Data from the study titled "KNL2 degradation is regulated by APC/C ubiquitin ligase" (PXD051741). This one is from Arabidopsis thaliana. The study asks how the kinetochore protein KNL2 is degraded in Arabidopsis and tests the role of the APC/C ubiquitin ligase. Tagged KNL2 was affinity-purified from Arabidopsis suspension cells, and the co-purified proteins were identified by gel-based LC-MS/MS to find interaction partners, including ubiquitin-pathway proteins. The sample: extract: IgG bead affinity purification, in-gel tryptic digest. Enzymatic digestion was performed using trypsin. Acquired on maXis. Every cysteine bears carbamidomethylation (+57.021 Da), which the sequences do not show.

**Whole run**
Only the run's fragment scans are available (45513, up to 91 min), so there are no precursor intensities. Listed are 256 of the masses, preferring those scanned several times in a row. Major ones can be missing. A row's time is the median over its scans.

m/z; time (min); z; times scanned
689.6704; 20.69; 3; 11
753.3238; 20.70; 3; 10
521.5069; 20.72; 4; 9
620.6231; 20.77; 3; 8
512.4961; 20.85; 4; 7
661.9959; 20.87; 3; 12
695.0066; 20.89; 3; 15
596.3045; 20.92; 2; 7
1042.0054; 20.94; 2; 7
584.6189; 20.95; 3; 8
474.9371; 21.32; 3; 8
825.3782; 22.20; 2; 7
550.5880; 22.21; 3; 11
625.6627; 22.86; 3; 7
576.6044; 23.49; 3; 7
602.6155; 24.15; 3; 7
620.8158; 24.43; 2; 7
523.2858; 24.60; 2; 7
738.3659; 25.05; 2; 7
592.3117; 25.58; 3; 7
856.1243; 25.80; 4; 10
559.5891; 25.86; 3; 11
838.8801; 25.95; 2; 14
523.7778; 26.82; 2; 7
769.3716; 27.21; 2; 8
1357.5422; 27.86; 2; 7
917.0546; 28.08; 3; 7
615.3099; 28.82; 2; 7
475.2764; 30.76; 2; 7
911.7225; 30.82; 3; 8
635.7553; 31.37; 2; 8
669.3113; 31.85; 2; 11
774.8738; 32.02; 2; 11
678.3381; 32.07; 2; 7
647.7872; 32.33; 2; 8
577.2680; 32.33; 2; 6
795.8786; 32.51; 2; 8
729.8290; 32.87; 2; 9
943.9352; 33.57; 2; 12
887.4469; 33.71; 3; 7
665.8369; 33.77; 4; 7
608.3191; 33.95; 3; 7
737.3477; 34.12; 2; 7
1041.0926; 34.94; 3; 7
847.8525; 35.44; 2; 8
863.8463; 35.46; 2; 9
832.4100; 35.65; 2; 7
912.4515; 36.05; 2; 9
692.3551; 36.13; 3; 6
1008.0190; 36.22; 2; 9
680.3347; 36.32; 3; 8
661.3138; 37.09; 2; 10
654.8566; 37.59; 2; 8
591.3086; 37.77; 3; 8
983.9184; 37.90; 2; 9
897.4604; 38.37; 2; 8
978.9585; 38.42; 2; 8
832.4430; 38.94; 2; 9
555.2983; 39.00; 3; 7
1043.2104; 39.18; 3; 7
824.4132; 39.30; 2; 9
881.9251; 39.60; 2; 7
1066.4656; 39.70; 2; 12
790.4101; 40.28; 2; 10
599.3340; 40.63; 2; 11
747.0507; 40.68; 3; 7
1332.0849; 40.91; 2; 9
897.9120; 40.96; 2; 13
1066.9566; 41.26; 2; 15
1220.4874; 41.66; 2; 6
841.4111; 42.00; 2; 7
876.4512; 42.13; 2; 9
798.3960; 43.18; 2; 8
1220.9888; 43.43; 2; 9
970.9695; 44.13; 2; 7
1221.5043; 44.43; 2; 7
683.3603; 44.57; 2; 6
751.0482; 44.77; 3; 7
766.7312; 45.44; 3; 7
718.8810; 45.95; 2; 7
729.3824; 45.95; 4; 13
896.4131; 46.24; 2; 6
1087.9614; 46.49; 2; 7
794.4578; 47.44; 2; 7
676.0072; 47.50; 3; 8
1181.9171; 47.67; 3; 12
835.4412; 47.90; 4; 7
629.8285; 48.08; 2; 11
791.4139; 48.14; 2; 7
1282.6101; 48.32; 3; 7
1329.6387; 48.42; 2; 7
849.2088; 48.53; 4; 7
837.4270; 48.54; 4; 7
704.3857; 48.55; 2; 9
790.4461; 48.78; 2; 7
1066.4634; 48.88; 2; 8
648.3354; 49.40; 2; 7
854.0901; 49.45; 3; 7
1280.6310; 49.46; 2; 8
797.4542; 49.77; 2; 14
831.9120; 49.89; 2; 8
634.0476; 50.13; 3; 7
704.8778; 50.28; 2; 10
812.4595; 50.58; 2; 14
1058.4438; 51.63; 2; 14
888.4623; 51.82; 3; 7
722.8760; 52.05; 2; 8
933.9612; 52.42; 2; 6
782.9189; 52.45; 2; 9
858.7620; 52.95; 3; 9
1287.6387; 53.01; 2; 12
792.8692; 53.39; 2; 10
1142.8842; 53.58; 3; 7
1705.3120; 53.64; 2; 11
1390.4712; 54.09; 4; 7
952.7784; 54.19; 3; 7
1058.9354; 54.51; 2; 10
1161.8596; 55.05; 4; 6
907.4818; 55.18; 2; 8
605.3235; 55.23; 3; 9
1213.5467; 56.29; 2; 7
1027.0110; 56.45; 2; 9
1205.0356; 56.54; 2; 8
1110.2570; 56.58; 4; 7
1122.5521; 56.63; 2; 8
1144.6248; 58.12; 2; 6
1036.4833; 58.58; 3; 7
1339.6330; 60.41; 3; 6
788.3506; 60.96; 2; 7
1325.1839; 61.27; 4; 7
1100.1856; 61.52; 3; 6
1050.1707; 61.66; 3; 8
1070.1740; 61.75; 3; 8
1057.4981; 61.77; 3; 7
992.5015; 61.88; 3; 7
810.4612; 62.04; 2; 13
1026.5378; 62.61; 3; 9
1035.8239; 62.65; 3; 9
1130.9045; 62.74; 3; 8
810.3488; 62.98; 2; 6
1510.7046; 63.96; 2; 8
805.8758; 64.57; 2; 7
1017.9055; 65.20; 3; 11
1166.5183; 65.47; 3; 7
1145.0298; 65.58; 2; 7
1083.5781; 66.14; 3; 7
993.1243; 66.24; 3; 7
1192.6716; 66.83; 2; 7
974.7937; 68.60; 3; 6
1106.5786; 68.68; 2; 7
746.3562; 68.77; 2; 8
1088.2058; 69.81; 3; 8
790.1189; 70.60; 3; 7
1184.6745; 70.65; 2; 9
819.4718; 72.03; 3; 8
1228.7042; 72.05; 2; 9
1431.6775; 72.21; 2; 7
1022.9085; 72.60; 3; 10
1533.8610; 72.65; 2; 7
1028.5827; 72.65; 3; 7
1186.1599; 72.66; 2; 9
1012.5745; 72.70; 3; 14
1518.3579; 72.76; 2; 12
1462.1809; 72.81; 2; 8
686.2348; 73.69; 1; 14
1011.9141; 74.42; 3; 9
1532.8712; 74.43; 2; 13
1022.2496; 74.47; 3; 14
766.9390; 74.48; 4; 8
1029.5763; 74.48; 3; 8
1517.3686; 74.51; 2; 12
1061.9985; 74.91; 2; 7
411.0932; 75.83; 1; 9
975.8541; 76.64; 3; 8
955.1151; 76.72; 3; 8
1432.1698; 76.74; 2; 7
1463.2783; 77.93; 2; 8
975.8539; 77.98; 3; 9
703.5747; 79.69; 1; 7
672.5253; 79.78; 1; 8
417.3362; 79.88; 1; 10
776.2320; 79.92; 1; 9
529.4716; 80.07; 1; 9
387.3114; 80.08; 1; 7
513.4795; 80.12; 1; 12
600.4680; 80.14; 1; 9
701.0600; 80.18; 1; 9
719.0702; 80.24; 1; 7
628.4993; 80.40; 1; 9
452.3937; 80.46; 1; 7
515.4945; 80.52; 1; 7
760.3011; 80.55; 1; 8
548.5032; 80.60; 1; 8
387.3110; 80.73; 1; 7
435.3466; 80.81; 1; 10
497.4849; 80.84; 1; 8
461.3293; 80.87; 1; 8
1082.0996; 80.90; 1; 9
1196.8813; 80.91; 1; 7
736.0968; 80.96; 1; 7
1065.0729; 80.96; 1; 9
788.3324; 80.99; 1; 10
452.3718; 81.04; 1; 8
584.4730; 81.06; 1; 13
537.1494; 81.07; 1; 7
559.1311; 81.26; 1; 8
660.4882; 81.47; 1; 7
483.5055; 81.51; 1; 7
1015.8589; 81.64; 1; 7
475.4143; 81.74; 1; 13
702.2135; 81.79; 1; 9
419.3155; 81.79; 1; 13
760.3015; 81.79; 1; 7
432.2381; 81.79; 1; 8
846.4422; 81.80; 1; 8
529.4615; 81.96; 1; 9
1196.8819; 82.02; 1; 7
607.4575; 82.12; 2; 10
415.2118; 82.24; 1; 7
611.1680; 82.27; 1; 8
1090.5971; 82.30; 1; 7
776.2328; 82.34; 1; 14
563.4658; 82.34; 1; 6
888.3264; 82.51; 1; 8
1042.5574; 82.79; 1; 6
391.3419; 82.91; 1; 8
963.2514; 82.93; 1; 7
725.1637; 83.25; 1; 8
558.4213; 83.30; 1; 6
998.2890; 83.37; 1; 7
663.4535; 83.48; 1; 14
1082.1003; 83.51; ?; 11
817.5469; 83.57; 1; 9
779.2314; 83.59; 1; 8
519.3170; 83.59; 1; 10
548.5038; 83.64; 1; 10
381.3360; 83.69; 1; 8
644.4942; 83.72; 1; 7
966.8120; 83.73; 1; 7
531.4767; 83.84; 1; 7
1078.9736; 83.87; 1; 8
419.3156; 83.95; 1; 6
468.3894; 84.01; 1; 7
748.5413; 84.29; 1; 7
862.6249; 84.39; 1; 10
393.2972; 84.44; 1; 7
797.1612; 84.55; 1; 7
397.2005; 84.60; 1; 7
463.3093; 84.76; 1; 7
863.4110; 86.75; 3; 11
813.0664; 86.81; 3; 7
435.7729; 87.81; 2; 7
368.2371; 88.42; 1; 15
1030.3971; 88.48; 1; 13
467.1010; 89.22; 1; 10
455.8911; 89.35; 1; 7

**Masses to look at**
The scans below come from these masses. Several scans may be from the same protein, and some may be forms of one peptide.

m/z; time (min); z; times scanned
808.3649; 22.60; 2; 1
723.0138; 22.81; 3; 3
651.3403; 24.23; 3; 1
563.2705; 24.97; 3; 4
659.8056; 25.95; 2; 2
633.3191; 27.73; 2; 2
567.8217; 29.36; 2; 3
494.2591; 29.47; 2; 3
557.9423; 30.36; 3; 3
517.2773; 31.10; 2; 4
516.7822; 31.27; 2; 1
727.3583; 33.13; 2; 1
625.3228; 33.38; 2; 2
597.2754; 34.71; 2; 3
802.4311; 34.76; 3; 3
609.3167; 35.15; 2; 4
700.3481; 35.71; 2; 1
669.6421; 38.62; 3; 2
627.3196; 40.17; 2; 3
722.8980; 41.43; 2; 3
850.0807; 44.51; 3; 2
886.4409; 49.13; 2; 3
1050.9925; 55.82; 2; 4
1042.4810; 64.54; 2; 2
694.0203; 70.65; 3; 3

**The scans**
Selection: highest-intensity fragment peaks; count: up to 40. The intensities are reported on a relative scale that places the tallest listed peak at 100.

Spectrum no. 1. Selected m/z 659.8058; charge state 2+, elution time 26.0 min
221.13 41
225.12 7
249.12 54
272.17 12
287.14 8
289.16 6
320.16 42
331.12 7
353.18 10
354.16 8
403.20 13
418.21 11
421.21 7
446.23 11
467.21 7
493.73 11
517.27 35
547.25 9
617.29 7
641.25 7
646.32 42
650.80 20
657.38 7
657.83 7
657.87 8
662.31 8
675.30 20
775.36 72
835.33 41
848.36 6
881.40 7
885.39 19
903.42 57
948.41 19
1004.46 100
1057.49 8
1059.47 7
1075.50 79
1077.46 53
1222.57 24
Fragment matches:
289.16,y2 +NR
418.21,y3 +E
547.25,y4 +E
675.30,y5 +Q
835.33,y6 +C
948.41,y7 +I
1077.46,y8 +E
225.12,b2-NH3
353.18,b3-H2O
354.16,b3-NH3
650.80,precursor-H2O^2
Likeliest peptide: QIEICQEENR [very strong, 99%]

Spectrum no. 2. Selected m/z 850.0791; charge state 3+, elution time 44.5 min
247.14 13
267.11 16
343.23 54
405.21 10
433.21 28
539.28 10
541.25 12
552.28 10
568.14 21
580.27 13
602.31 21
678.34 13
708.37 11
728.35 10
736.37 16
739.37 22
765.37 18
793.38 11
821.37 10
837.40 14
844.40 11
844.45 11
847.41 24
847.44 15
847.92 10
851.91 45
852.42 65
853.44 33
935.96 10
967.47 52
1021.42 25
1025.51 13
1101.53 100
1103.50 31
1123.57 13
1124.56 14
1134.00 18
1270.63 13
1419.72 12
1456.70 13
Fragment matches:
343.23,y3 +PVK
602.31,y6 +GSD
739.37,y7 +H
935.96,y17^2
1101.53,y20^2 +PSF
1103.50,b20^2
844.40,precursor-NH3^3
Likeliest peptide: SMKPSFDADNEFITLLHGSDPVK [weak, 60%]

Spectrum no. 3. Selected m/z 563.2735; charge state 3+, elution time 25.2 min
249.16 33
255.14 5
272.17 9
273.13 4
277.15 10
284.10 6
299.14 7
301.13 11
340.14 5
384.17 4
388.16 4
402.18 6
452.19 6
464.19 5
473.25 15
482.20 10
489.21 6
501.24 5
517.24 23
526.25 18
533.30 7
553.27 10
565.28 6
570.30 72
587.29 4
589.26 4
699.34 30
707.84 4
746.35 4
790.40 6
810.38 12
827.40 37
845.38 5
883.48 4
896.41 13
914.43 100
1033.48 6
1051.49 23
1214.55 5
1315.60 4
Fragment matches:
533.30,y5
790.40,y7 +QE
452.19,b4
565.28,b5 +L
553.27,y10-H2O^2
Likeliest peptide: HNAELVSM(ox)QEASSIR [strong, 90%]

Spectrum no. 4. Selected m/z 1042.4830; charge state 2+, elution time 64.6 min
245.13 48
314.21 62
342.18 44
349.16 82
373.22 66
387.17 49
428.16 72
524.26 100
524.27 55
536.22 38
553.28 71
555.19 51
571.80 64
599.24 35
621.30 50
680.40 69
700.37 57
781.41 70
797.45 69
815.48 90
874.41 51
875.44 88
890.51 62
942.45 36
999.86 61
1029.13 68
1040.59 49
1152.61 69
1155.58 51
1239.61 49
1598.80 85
Fragment matches:
524.27,y4
1155.58,y9
1598.80,y13
599.24,b5
Likeliest peptide: (pyro)-QDCVLDSQLFEEIVDYK [strong, 90%]

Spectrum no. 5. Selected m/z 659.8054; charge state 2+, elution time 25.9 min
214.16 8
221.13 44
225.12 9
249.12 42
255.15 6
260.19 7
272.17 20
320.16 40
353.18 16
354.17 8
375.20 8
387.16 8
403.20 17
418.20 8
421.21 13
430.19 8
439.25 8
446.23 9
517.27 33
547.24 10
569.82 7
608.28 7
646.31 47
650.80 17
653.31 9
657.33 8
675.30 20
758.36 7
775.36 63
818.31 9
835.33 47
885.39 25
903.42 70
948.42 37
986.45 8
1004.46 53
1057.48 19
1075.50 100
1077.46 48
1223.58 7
The same precursor as scan 1 and at about the same time. Shared peaks include that scan's y3, y4, y5, y6, y7 and y8.
Fragment matches:
418.20,y3 +ENR
547.24,y4 +E
675.30,y5 +Q
835.33,y6 +C
948.42,y7 +I
1077.46,y8 +E
818.31,y6-NH3
225.12,b2-NH3
353.18,b3-H2O
354.17,b3-NH3
214.16,a2
650.80,precursor-H2O^2
Likeliest peptide: QIEICQEENR [very strong, 99%]

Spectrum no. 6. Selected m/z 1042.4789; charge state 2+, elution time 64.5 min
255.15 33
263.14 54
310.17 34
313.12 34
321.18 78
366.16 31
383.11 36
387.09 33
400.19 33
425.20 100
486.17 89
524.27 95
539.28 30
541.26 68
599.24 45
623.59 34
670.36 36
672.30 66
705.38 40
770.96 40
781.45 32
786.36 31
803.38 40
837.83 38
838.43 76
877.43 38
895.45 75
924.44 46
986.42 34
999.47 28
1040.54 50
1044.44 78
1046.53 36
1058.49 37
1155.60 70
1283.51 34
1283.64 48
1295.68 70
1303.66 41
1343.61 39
Fragment matches:
310.17,y2 +YK
425.20,y3 +D
524.27,y4 +V
1283.64,y10
387.09,b3 +(pyro)-QDC
599.24,b5 +VL
877.43,y7-H2O
Likeliest peptide: (pyro)-QDCVLDSQLFEEIVDYK [very strong, 99%]

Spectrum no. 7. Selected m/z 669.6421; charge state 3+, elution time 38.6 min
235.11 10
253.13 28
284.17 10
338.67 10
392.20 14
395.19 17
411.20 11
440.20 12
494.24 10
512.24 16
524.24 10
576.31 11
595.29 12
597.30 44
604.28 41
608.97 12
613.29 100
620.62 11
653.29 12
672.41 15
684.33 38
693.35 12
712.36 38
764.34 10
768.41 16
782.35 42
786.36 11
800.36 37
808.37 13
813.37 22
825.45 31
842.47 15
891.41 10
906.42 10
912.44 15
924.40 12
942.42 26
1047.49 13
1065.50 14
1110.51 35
Fragment matches:
284.17,y2 +HK
597.30,y5 +PTD
684.33,y6 +S
813.37,y7 +E
942.42,y8 +E
1110.51,y10 +PA
604.28,y11^2 +P
808.37,y15^2
620.62,y17^3 +PF
392.20,b3 +FPF
800.36,b7
1065.50,b10 +PPA
924.40,y8-H2O
595.29,y11-H2O^2
782.35,b7-H2O
1047.49,b10-H2O
395.19,int PPAE
524.24,int PPAEE
653.29,int PFFSSS
Likeliest peptide: FPFFSSSPPAEESPTDHK [strong, 90%]

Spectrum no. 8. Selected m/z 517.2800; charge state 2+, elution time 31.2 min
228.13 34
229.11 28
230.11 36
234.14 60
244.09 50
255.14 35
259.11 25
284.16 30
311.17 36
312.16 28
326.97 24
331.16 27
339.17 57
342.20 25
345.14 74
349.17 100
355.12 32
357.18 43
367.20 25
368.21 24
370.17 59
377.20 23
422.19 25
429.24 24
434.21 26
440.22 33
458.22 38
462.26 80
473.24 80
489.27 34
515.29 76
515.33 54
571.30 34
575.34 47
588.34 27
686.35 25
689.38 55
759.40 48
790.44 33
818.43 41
Fragment matches:
234.14,y2 +SK
349.17,y3 +D
462.26,y4 +L
575.34,y5 +L
689.38,y6 +N
818.43,y7 +E
458.22,b4
571.30,b5 +L
331.16,y3-H2O
339.17,int ENL-H2O
345.14,int TEN
357.18,int ENL
Likeliest peptide: LTENLLDSK isolated at M+1 [strong, 90%]

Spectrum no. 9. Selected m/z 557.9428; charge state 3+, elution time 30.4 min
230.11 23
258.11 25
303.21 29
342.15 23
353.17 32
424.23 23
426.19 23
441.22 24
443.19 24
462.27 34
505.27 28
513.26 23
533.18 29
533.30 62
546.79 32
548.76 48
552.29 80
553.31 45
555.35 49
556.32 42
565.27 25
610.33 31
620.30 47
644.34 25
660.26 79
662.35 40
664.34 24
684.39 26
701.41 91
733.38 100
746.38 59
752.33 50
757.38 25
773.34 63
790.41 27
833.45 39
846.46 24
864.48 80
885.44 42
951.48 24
Compared with scan 3, the neutral mass is about 15.99 Da lighter. The peaks in common include that scan's b5, y5 and y7.
Fragment matches:
462.27,y4
533.30,y5 +A
662.35,y6 +E
790.41,y7 +Q
565.27,b5
664.34,b6 +V
644.34,y6-H2O
Likeliest peptide: HNAELVSMQEASSIR [strong, 90%]

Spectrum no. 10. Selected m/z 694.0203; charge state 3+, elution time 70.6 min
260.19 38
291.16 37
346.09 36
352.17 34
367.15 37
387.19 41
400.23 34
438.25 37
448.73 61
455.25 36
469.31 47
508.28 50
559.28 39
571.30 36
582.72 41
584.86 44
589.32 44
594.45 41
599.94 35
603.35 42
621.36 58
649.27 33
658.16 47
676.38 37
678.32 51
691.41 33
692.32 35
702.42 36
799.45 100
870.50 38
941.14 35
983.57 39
Fragment matches:
589.32,y5
799.45,y7 +PL
400.23,y7^2
870.50,y8 +A
983.57,y9 +L
346.09,b3 +DDD
571.30,y5-H2O
508.28,int PPIEA
621.36,int PPIEAI
Likeliest peptide: DDDMPPIEAILAPLEAELK [strong, 90%]

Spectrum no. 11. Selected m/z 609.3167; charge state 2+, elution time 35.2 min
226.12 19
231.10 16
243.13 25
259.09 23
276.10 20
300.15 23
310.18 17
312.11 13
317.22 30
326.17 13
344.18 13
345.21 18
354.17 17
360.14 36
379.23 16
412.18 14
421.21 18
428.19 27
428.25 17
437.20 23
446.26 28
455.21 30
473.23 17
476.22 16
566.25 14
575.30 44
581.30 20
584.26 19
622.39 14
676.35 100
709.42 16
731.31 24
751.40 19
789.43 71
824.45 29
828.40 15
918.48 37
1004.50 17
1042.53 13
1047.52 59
Fragment matches:
317.22,y3 +LGK
446.26,y4 +E
575.30,y5 +E
676.35,y6 +T
789.43,y7 +L
918.48,y8 +E
1047.52,y9 +E
300.15,b3 +AVE
428.25,y4-H2O
231.10,int TE
259.09,int EE
326.17,int ELT-H2O
344.18,int ELT
360.14,int TEE
473.23,int EELT
Likeliest peptide: AVEELTEELGK [very strong, 99%]

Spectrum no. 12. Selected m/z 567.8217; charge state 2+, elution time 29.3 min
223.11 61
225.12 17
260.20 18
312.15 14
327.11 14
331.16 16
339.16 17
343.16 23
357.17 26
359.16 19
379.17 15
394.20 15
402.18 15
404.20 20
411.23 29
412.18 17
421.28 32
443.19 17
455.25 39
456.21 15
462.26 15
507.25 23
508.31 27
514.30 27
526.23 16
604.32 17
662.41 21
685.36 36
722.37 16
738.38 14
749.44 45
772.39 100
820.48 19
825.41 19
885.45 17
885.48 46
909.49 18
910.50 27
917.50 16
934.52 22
Fragment matches:
260.20,y2 +LK
662.41,y6
749.44,y7 +S
820.48,y8 +A
934.52,y9 +N
917.50,y9-NH3
456.21,b5-NH3
Likeliest peptide: SLNASTSTILK [very strong, 99%]

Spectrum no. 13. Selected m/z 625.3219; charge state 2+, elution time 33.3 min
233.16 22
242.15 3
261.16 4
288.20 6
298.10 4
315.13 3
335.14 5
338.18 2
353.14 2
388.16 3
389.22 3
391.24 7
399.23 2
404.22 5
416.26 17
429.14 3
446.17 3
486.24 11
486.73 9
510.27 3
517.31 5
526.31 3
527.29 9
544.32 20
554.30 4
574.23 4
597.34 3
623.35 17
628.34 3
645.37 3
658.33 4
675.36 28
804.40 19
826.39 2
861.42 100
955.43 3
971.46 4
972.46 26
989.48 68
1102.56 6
Fragment matches:
288.20,y2 +LR
416.26,y3 +Q
544.32,y4 +Q
675.36,y5 +M
338.18,y5^2
804.40,y6 +E
861.42,y7 +G
989.48,y8 +Q
1102.56,y9 +L
261.16,b2 +FL
389.22,b3 +Q
399.23,y3-NH3
526.31,y4-H2O
527.29,y4-NH3
658.33,y5-NH3
971.46,y8-H2O
972.46,y8-NH3
486.24,y8-H2O^2
486.73,y8-NH3^2
233.16,a2
242.15,int LQ
315.13,int QGE
446.17,int QGEM
Likeliest peptide: FLQGEMQQLR [very strong, 99%]

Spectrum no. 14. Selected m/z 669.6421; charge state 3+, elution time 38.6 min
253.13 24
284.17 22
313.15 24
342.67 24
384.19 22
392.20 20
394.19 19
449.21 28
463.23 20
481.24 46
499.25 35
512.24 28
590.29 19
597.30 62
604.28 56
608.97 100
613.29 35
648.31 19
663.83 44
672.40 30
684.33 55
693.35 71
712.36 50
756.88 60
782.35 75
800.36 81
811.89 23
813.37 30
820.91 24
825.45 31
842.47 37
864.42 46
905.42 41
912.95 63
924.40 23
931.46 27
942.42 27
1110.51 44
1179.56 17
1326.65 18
The same precursor as scan 7 and at about the same time. Shared peaks include that scan's b7, y2, y5, y6, y7, y8, y10 and y11^2.
Fragment matches:
284.17,y2 +HK
597.30,y5 +PTD
684.33,y6 +S
342.67,y6^2
813.37,y7 +E
942.42,y8 +E
1110.51,y10 +PA
604.28,y11^2 +P
392.20,b3 +FPF
800.36,b7
924.40,y8-H2O
782.35,b7-H2O
Likeliest peptide: FPFFSSSPPAEESPTDHK [strong, 90%]

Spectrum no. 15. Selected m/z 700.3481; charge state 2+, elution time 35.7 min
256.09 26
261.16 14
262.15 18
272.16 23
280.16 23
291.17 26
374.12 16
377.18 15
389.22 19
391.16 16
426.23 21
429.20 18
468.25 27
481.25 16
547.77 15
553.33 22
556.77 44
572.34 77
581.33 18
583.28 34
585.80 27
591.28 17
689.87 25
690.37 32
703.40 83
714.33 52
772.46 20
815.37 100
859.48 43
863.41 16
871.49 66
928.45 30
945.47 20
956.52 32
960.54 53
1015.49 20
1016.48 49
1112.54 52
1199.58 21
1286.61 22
Fragment matches:
583.28,y5
714.33,y6 +M
815.37,y7 +T
928.45,y8 +L
1015.49,y9 +S
1112.54,y10 +P
556.77,y10^2
1199.58,y11 +S
1286.61,y12 +S
547.77,y10-H2O^2
591.28,y11-H2O^2
Likeliest peptide: ISSPSLTMSSSFR [very strong, 99%]
Probably mixed in: DGTYTSSLPTINK, charge 2, m/z 698.85; its peaks: y2 261.16, y5 572.34, y7 772.46, y8 859.48, y9 960.54

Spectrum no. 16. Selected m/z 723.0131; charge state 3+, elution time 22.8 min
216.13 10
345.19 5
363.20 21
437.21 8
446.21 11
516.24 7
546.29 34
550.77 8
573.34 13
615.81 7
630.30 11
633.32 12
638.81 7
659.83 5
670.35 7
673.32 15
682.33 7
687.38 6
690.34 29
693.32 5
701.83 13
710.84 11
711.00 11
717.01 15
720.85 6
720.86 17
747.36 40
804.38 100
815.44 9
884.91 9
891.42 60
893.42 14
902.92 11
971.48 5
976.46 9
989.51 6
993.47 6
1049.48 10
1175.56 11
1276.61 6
Fragment matches:
546.29,y5
633.32,y6 +S
690.34,y7 +G
747.36,y8 +G
804.38,y9 +G
891.42,y10 +S
446.21,y10^2
1049.48,y12 +GT
902.92,y19^2
976.46,y20^2 +F
216.13,b2 +SK
363.20,b3 +F
573.34,b5 +PL
687.38,b6 +N
815.44,b7 +Q
989.51,b9 +SS
1175.56,b11 +EG
1276.61,b12 +T
638.81,b12^2
682.33,b13^2 +S
710.84,b14^2 +G
673.32,y7-NH3
437.21,y10-H2O^2
516.24,y12-H2O^2
345.19,b3-H2O
670.35,b6-NH3
550.77,b10-H2O^2
630.30,b12-NH3^2
701.83,b14-H2O^2
717.01,precursor-H2O^3
Likeliest peptide: SKFPLNQSSEGTSGGGSPNSTK [very strong, 99%]

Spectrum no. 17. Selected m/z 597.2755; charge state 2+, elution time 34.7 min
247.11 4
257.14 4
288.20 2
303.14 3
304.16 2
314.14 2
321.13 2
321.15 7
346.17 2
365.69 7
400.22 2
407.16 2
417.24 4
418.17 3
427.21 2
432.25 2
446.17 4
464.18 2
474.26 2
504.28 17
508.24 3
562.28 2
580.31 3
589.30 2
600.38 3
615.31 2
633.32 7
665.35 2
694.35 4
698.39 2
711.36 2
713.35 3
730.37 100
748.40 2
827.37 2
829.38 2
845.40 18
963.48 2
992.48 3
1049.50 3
Fragment matches:
304.16,y2 +ER
417.24,y3 +L
504.28,y4 +S
633.32,y5 +E
730.37,y6 +P
365.69,y6^2
845.40,y7 +D
992.48,y8 +F
1049.50,y9 +G
464.18,b5
400.22,y3-NH3
615.31,y5-H2O
713.35,y6-NH3
827.37,y7-H2O
446.17,b5-H2O
314.14,int PES
407.16,int SGFD
Likeliest peptide: GSGFDPESLER [very strong, 99%]

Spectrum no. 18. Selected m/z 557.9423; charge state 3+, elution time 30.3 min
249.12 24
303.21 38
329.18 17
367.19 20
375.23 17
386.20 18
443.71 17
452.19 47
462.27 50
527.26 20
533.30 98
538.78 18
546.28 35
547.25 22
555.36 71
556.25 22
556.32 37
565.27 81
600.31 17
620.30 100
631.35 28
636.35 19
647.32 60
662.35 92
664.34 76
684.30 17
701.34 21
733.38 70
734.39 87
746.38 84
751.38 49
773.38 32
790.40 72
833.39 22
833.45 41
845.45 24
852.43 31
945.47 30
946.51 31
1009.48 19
Same precursor as scan 9 and at about the same time. Recurring here: scan 9's b5, b6, y4, y5, y6 and y7.
Fragment matches:
375.23,y3 +SIR
462.27,y4 +S
533.30,y5 +A
662.35,y6 +E
790.40,y7 +Q
452.19,b4
565.27,b5 +L
664.34,b6 +V
751.38,b7 +S
773.38,y7-NH3
647.32,b6-NH3
367.19,b7-H2O^2
684.30,b13-NH3^2
636.35,a6
Likeliest peptide: HNAELVSMQEASSIR [very strong, 99%]

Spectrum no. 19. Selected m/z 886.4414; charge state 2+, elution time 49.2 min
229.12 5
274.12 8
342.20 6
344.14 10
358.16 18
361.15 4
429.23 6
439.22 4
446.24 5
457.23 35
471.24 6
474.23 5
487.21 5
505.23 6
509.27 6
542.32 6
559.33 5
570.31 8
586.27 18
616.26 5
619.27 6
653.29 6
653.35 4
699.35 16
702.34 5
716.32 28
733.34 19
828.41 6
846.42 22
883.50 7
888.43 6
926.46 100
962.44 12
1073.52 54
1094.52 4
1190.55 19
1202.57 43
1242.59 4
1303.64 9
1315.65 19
Fragment matches:
619.27,y5
716.32,y6 +P
926.46,y8 +PL
1073.52,y9 +F
1202.57,y10 +E
1315.65,y11 +I
229.12,b2 +ID
358.16,b3 +E
457.23,b4 +V
570.31,b5 +I
699.35,b6 +E
846.42,b7 +F
439.22,b4-H2O
828.41,b7-H2O
429.23,a4
542.32,a5
342.20,int EVI
344.14,int DEV
471.24,int EVIE
Likeliest peptide: IDEVIEFPLPGEEER [very strong, 99%]

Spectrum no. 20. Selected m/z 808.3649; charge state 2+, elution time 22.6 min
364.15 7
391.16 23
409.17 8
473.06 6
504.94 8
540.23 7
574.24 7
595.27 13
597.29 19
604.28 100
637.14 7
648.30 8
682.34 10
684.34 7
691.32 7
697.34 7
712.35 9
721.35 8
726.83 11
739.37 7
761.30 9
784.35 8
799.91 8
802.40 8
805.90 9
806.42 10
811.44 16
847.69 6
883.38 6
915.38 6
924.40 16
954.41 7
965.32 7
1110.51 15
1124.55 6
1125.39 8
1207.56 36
Relative to scan 7, the neutral mass is about 391.19 Da lighter. Shared peaks include scan 7's y6, y10 and y11^2. Shifted by that mass: scan 7's b7 to 409.17 (b4 here).
Fragment matches:
684.34,y6
1110.51,y10
1207.56,y11 +P
604.28,y11^2
691.32,y13^2 +SS
409.17,b4
595.27,y11-H2O^2
391.16,b4-H2O
Likeliest peptide: FSSSPPAEESPTDHK [strong, 90%]

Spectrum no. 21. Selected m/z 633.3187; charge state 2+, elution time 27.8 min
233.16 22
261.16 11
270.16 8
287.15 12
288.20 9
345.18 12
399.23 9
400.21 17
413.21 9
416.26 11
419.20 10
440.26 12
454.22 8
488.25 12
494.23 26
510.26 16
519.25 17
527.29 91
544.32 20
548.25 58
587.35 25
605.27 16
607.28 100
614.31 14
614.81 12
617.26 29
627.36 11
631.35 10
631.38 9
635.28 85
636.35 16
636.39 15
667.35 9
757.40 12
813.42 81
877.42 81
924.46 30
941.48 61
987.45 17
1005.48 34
Compared with scan 13, the neutral mass is about 15.99 Da heavier. Shared peaks include that scan's b2, y2, y3 and y4. Shifted by that mass: that scan's y7 to 877.42, y8 to 1005.48.
Fragment matches:
288.20,y2 +LR
416.26,y3 +Q
544.32,y4 +Q
877.42,y7 +GEM(ox)
1005.48,y8 +Q
261.16,b2 +FL
399.23,y3-NH3
527.29,y4-NH3
627.36,y5-CH4SO
813.42,y7-CH4SO
941.48,y8-CH4SO
987.45,y8-H2O
494.23,y8-H2O^2
233.16,a2
Likeliest peptide: FLQGEM(ox)QQLR [very strong, 99%]

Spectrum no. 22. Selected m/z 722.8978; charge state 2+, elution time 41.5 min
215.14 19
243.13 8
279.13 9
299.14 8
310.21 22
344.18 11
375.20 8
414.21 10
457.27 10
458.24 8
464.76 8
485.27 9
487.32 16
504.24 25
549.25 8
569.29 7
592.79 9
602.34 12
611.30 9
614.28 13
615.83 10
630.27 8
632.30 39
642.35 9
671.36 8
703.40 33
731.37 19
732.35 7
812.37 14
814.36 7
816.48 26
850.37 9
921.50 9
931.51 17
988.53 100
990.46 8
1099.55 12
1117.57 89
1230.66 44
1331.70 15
Fragment matches:
487.32,y4
602.34,y5 +D
703.40,y6 +T
816.48,y7 +L
931.51,y8 +D
988.53,y9 +G
1117.57,y10 +E
1230.66,y11 +I
615.83,y11^2
1331.70,y12 +T
215.14,b2 +IT
457.27,b4 +IE
1099.55,y10-H2O
310.21,b3-H2O
611.30,b6-H2O
243.13,int IE
344.18,int TIE
Likeliest peptide: ITIEGDLTDQVIK [very strong, 99%]

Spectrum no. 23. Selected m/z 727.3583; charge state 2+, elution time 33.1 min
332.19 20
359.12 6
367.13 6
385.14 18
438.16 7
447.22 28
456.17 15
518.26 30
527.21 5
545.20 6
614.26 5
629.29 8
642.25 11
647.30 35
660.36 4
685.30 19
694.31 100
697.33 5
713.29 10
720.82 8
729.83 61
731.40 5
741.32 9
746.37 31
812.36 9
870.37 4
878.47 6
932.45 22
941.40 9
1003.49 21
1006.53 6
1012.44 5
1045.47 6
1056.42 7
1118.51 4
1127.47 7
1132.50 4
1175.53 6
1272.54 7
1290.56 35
Fragment matches:
660.36,y6
731.40,y7 +A
878.47,y8 +F
1006.53,y9 +Q
Likeliest peptide: ASM(ox)AAQFAAEATLR [strong, 90%]

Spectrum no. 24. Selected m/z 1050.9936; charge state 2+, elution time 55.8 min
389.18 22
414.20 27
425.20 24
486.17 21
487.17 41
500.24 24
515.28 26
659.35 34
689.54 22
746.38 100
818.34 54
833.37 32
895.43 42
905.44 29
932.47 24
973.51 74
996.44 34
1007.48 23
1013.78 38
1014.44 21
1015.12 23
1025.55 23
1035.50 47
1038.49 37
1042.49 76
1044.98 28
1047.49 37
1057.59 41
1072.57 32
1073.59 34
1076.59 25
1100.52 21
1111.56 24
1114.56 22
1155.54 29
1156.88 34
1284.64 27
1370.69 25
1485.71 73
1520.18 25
Fragment matches:
425.20,y3 +DYK
895.43,y7
1042.49,y8 +F
1370.69,y11 +SQL
1485.71,y12 +D
818.34,b7
486.17,b4-NH3
Likeliest peptide: QDCVLDSQLFEEIVDYK [strong, 90%]

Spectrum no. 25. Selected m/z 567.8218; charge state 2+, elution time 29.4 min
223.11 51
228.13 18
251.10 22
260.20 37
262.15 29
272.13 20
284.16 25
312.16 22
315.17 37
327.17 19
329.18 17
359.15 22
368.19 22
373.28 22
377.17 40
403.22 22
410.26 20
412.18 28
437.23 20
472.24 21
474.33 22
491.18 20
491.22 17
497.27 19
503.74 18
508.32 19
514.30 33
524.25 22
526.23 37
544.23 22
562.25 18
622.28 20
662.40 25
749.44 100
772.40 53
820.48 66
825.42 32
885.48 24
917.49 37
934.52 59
Same precursor as scan 12 and at about the same time. Recurring here: that scan's y2, y6, y7, y8 and y9.
Fragment matches:
260.20,y2 +LK
373.28,y3 +I
474.33,y4 +T
662.40,y6 +TS
749.44,y7 +S
820.48,y8 +A
934.52,y9 +N
315.17,b3 +SLN
917.49,y9-NH3
368.19,b4-H2O
403.22,int TSTI
Likeliest peptide: SLNASTSTILK [very strong, 99%]

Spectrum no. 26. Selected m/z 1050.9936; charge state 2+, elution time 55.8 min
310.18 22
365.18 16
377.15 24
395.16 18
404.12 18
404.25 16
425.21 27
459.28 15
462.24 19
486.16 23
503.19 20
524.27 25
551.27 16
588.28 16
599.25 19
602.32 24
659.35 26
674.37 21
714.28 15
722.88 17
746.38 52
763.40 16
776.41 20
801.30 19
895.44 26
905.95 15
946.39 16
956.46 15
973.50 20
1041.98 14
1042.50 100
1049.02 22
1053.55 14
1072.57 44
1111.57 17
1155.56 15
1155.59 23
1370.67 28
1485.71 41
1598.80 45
The same precursor as scan 24 and at about the same time. Recurring here: that scan's y3, y7, y8, y11 and y12.
Fragment matches:
310.18,y2 +YK
425.21,y3 +D
524.27,y4 +V
895.44,y7 +EEI
1042.50,y8 +F
1155.59,y9 +L
1370.67,y11 +SQ
1485.71,y12 +D
1598.80,y13 +L
404.12,b3 +QDC
503.19,b4 +V
946.39,b8
486.16,b4-NH3
599.25,b5-NH3
714.28,b6-NH3
801.30,b7-NH3
1041.98,precursor-H2O^2
Likeliest peptide: QDCVLDSQLFEEIVDYK [very strong, 99%]

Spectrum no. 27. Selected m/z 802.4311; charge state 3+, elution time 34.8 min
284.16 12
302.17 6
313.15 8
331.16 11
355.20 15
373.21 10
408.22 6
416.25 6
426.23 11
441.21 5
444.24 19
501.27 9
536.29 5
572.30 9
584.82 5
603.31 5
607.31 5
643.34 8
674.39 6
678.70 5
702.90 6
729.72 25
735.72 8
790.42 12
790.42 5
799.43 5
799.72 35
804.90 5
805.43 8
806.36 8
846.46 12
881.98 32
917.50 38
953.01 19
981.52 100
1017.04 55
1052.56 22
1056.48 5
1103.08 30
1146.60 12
Fragment matches:
674.39,y11^2
702.90,y12^2 +G
846.46,y15^2 +SAE
881.98,y16^2 +A
917.50,y17^2 +A
953.01,y18^2 +A
981.52,y19^2 +G
1017.04,y20^2 +A
1052.56,y21^2 +A
1103.08,y22^2 +T
735.72,y22^3
1146.60,y23^2 +S
302.17,b3 +LST
373.21,b4 +A
444.24,b5 +A
501.27,b6 +G
572.30,b7 +A
643.34,b8 +A
284.16,b3-H2O
355.20,b4-H2O
426.23,b5-H2O
331.16,int STAA
Likeliest peptide: LSTAAGAAASAEGEKPLENVILHR [strong, 90%]

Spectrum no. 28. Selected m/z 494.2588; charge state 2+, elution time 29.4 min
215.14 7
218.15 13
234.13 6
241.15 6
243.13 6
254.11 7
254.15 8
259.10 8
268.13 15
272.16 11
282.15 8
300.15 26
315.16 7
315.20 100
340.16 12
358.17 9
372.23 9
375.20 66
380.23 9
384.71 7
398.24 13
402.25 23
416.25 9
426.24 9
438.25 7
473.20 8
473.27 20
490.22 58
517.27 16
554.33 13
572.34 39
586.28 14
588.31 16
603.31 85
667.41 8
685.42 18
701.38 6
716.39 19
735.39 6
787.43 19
Fragment matches:
375.20,y3 +AER
490.22,y4 +D
603.31,y5 +L
716.39,y6 +L
787.43,y7 +A
358.17,y3-NH3
473.20,y4-NH3
586.28,y5-NH3
254.11,b3-H2O
Likeliest peptide: EAALLDAER [very strong, 99%]
Probably mixed in: GELLVGTPAK, charge 2, m/z 492.79; its peaks: y2 218.15, b3 300.15, y3 315.20, y5 473.27, y6 572.34, y7 685.42

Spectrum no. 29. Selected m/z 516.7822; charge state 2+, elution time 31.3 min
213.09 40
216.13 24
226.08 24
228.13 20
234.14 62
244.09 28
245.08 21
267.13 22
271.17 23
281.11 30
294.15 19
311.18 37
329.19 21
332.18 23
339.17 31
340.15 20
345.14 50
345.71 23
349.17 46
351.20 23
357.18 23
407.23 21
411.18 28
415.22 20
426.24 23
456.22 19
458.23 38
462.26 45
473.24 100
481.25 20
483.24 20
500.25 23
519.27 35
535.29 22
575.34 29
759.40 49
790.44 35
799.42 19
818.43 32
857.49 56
Fragment matches:
234.14,y2 +SK
349.17,y3 +D
462.26,y4 +L
575.34,y5 +L
818.43,y7 +EN
458.23,b4
799.42,b7 +LLD
339.17,int ENL-H2O
345.14,int TEN
357.18,int ENL
Likeliest peptide: LTENLLDSK [very strong, 99%]

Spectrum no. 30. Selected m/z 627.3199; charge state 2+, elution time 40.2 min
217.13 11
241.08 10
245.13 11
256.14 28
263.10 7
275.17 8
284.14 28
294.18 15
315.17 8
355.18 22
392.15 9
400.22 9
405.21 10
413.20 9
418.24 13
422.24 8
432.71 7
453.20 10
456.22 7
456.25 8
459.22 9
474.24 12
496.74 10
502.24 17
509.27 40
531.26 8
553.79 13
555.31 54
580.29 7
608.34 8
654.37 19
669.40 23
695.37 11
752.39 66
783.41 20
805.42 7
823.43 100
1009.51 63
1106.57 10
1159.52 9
Fragment matches:
294.18,y2 +FK
422.24,y3 +Q
509.27,y4 +S
608.34,y5 +V
695.37,y6 +S
752.39,y7 +G
823.43,y8 +A
1009.51,y9 +W
1106.57,y10 +P
553.79,y10^2
245.13,b2 +FP
502.24,b4 +WA
405.21,y3-NH3
805.42,y8-H2O
496.74,y9-NH3^2
413.20,b3-H2O
217.13,a2
256.14,int PW-CO
284.14,int PW
315.17,int VSQ
355.18,int PWA
Likeliest peptide: FPWAGSVSQFK [very strong, 99%]

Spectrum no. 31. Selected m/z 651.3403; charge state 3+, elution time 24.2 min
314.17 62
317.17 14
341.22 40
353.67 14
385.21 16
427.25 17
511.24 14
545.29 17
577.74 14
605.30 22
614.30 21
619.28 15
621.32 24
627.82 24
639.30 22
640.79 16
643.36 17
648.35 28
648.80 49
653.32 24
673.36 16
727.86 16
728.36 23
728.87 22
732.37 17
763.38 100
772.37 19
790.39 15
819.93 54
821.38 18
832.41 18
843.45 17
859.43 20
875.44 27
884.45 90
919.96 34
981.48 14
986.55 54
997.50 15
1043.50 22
Fragment matches:
997.50,y9
627.82,y11^2 +KE
727.86,y13^2 +AE
763.38,y14^2 +A
819.93,y15^2 +L
884.45,y16^2 +E
919.96,y17^2 +A
314.17,b3 +LAE
427.25,b4 +L
875.44,y16-H2O^2
728.36,y13^2 iso1
Likeliest peptide: LAELAAEKEHNEAIQASK [strong, 90%]

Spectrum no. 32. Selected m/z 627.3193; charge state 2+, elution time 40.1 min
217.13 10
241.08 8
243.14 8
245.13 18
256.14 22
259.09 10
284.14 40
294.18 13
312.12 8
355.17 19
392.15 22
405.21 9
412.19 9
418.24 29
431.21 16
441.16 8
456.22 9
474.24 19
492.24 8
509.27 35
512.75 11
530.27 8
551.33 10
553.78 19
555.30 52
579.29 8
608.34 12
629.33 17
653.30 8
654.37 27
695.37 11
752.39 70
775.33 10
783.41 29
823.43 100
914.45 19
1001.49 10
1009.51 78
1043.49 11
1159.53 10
Same precursor as scan 30 and at about the same time. Recurring here: that scan's y2, y4, y5, y6, y7, y8, y9 and y10^2.
Fragment matches:
294.18,y2 +FK
509.27,y4 +SQ
608.34,y5 +V
695.37,y6 +S
752.39,y7 +G
823.43,y8 +A
1009.51,y9 +W
553.78,y10^2 +P
245.13,b2 +FP
431.21,b3 +W
405.21,y3-NH3
492.24,y4-NH3
217.13,a2
256.14,int PW-CO
284.14,int PW
Likeliest peptide: FPWAGSVSQFK [very strong, 99%]
Probably mixed in: EAEEIFDEMEVHGVSR, charge 3, m/z 626.28; its peaks: y4 418.24, y5 555.30, y6 654.37, y7 783.41, y8 914.45, y9 1043.49

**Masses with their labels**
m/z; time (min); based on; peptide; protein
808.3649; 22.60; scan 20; FSSSPPAEESPTDHK; hypothetical protein (A0A7G2E9Y2)
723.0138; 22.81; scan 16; SKFPLNQSSEGTSGGGSPNSTK; MAP70.3
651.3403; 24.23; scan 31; LAELAAEKEHNEAIQASK; hypothetical protein (A0A7G2E9Y2)
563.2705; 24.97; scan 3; HNAELVSM(ox)QEASSIR; hypothetical protein (A0A7G2E9Y2)
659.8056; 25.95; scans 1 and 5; QIEICQEENR; MAP70.3 (or a close relative)
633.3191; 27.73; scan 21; FLQGEM(ox)QQLR; MAP70.3 (or a close relative)
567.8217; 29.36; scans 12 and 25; SLNASTSTILK; MAP70.3
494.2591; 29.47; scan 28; EAALLDAER; MAP70.3 (or a close relative)
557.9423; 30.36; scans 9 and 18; HNAELVSMQEASSIR; hypothetical protein (A0A7G2E9Y2)
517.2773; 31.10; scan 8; LTENLLDSK isolated at M+1; MAP70.3
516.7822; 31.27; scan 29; LTENLLDSK; MAP70.3
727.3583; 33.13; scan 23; ASM(ox)AAQFAAEATLR; MAP70.3 (or a close relative)
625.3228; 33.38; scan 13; FLQGEMQQLR; MAP70.3 (or a close relative)
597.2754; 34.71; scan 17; GSGFDPESLER; hypothetical protein (A0A7G2E9Y2)
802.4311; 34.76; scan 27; LSTAAGAAASAEGEKPLENVILHR; hypothetical protein (A0A7G2E9Y2)
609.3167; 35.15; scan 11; AVEELTEELGK; MAP70.3 (or a close relative)
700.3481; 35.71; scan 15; ISSPSLTMSSSFR; MAP70.3
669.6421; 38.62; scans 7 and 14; FPFFSSSPPAEESPTDHK; hypothetical protein (A0A7G2E9Y2)
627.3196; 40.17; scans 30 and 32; FPWAGSVSQFK; hypothetical protein (A0A7G2E9Y2)
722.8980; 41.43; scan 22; ITIEGDLTDQVIK; hypothetical protein (A0A7G2E9Y2)
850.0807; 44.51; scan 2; SMKPSFDADNEFITLLHGSDPVK (uncertain); MAP70.3, if the peptide is right
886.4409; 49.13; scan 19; IDEVIEFPLPGEEER; hypothetical protein (A0A7G2E9Y2)
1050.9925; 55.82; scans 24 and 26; QDCVLDSQLFEEIVDYK; hypothetical protein (A0A7G2E9Y2)
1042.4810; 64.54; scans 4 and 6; (pyro)-QDCVLDSQLFEEIVDYK; hypothetical protein (A0A7G2E9Y2)
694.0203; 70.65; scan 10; DDDMPPIEAILAPLEAELK; MAP70.3 (or a close relative)

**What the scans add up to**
- Scans 1, 5, 8, 10, 11, 12, 13, 15, 16, 21, 23, 25, 28 and 29: 10 peptides of Microtubule-associated protein 70-3 (MAP70.3, Q9ZUA3). These scans cover residues 26-38, 113-123, 130-138, 151-164, 172-190, 214-222, 247-256, 351-360, 444-454 and 482-503 of its 629 residues. 6 of the peptides could also come from a close relative. Scan 2 may belong here too.
- Scans 3, 4, 6, 7, 9, 14, 17, 18, 19, 20, 22, 24, 26, 27, 30, 31 and 32: 10 peptides of hypothetical protein (AT9943_LOCUS7035, A0A7G2E9Y2). These scans cover residues 123-140, 158-168, 197-214, 262-276, 415-425, 428-451, 596-610, 649-661 and 690-706 of its 927 residues.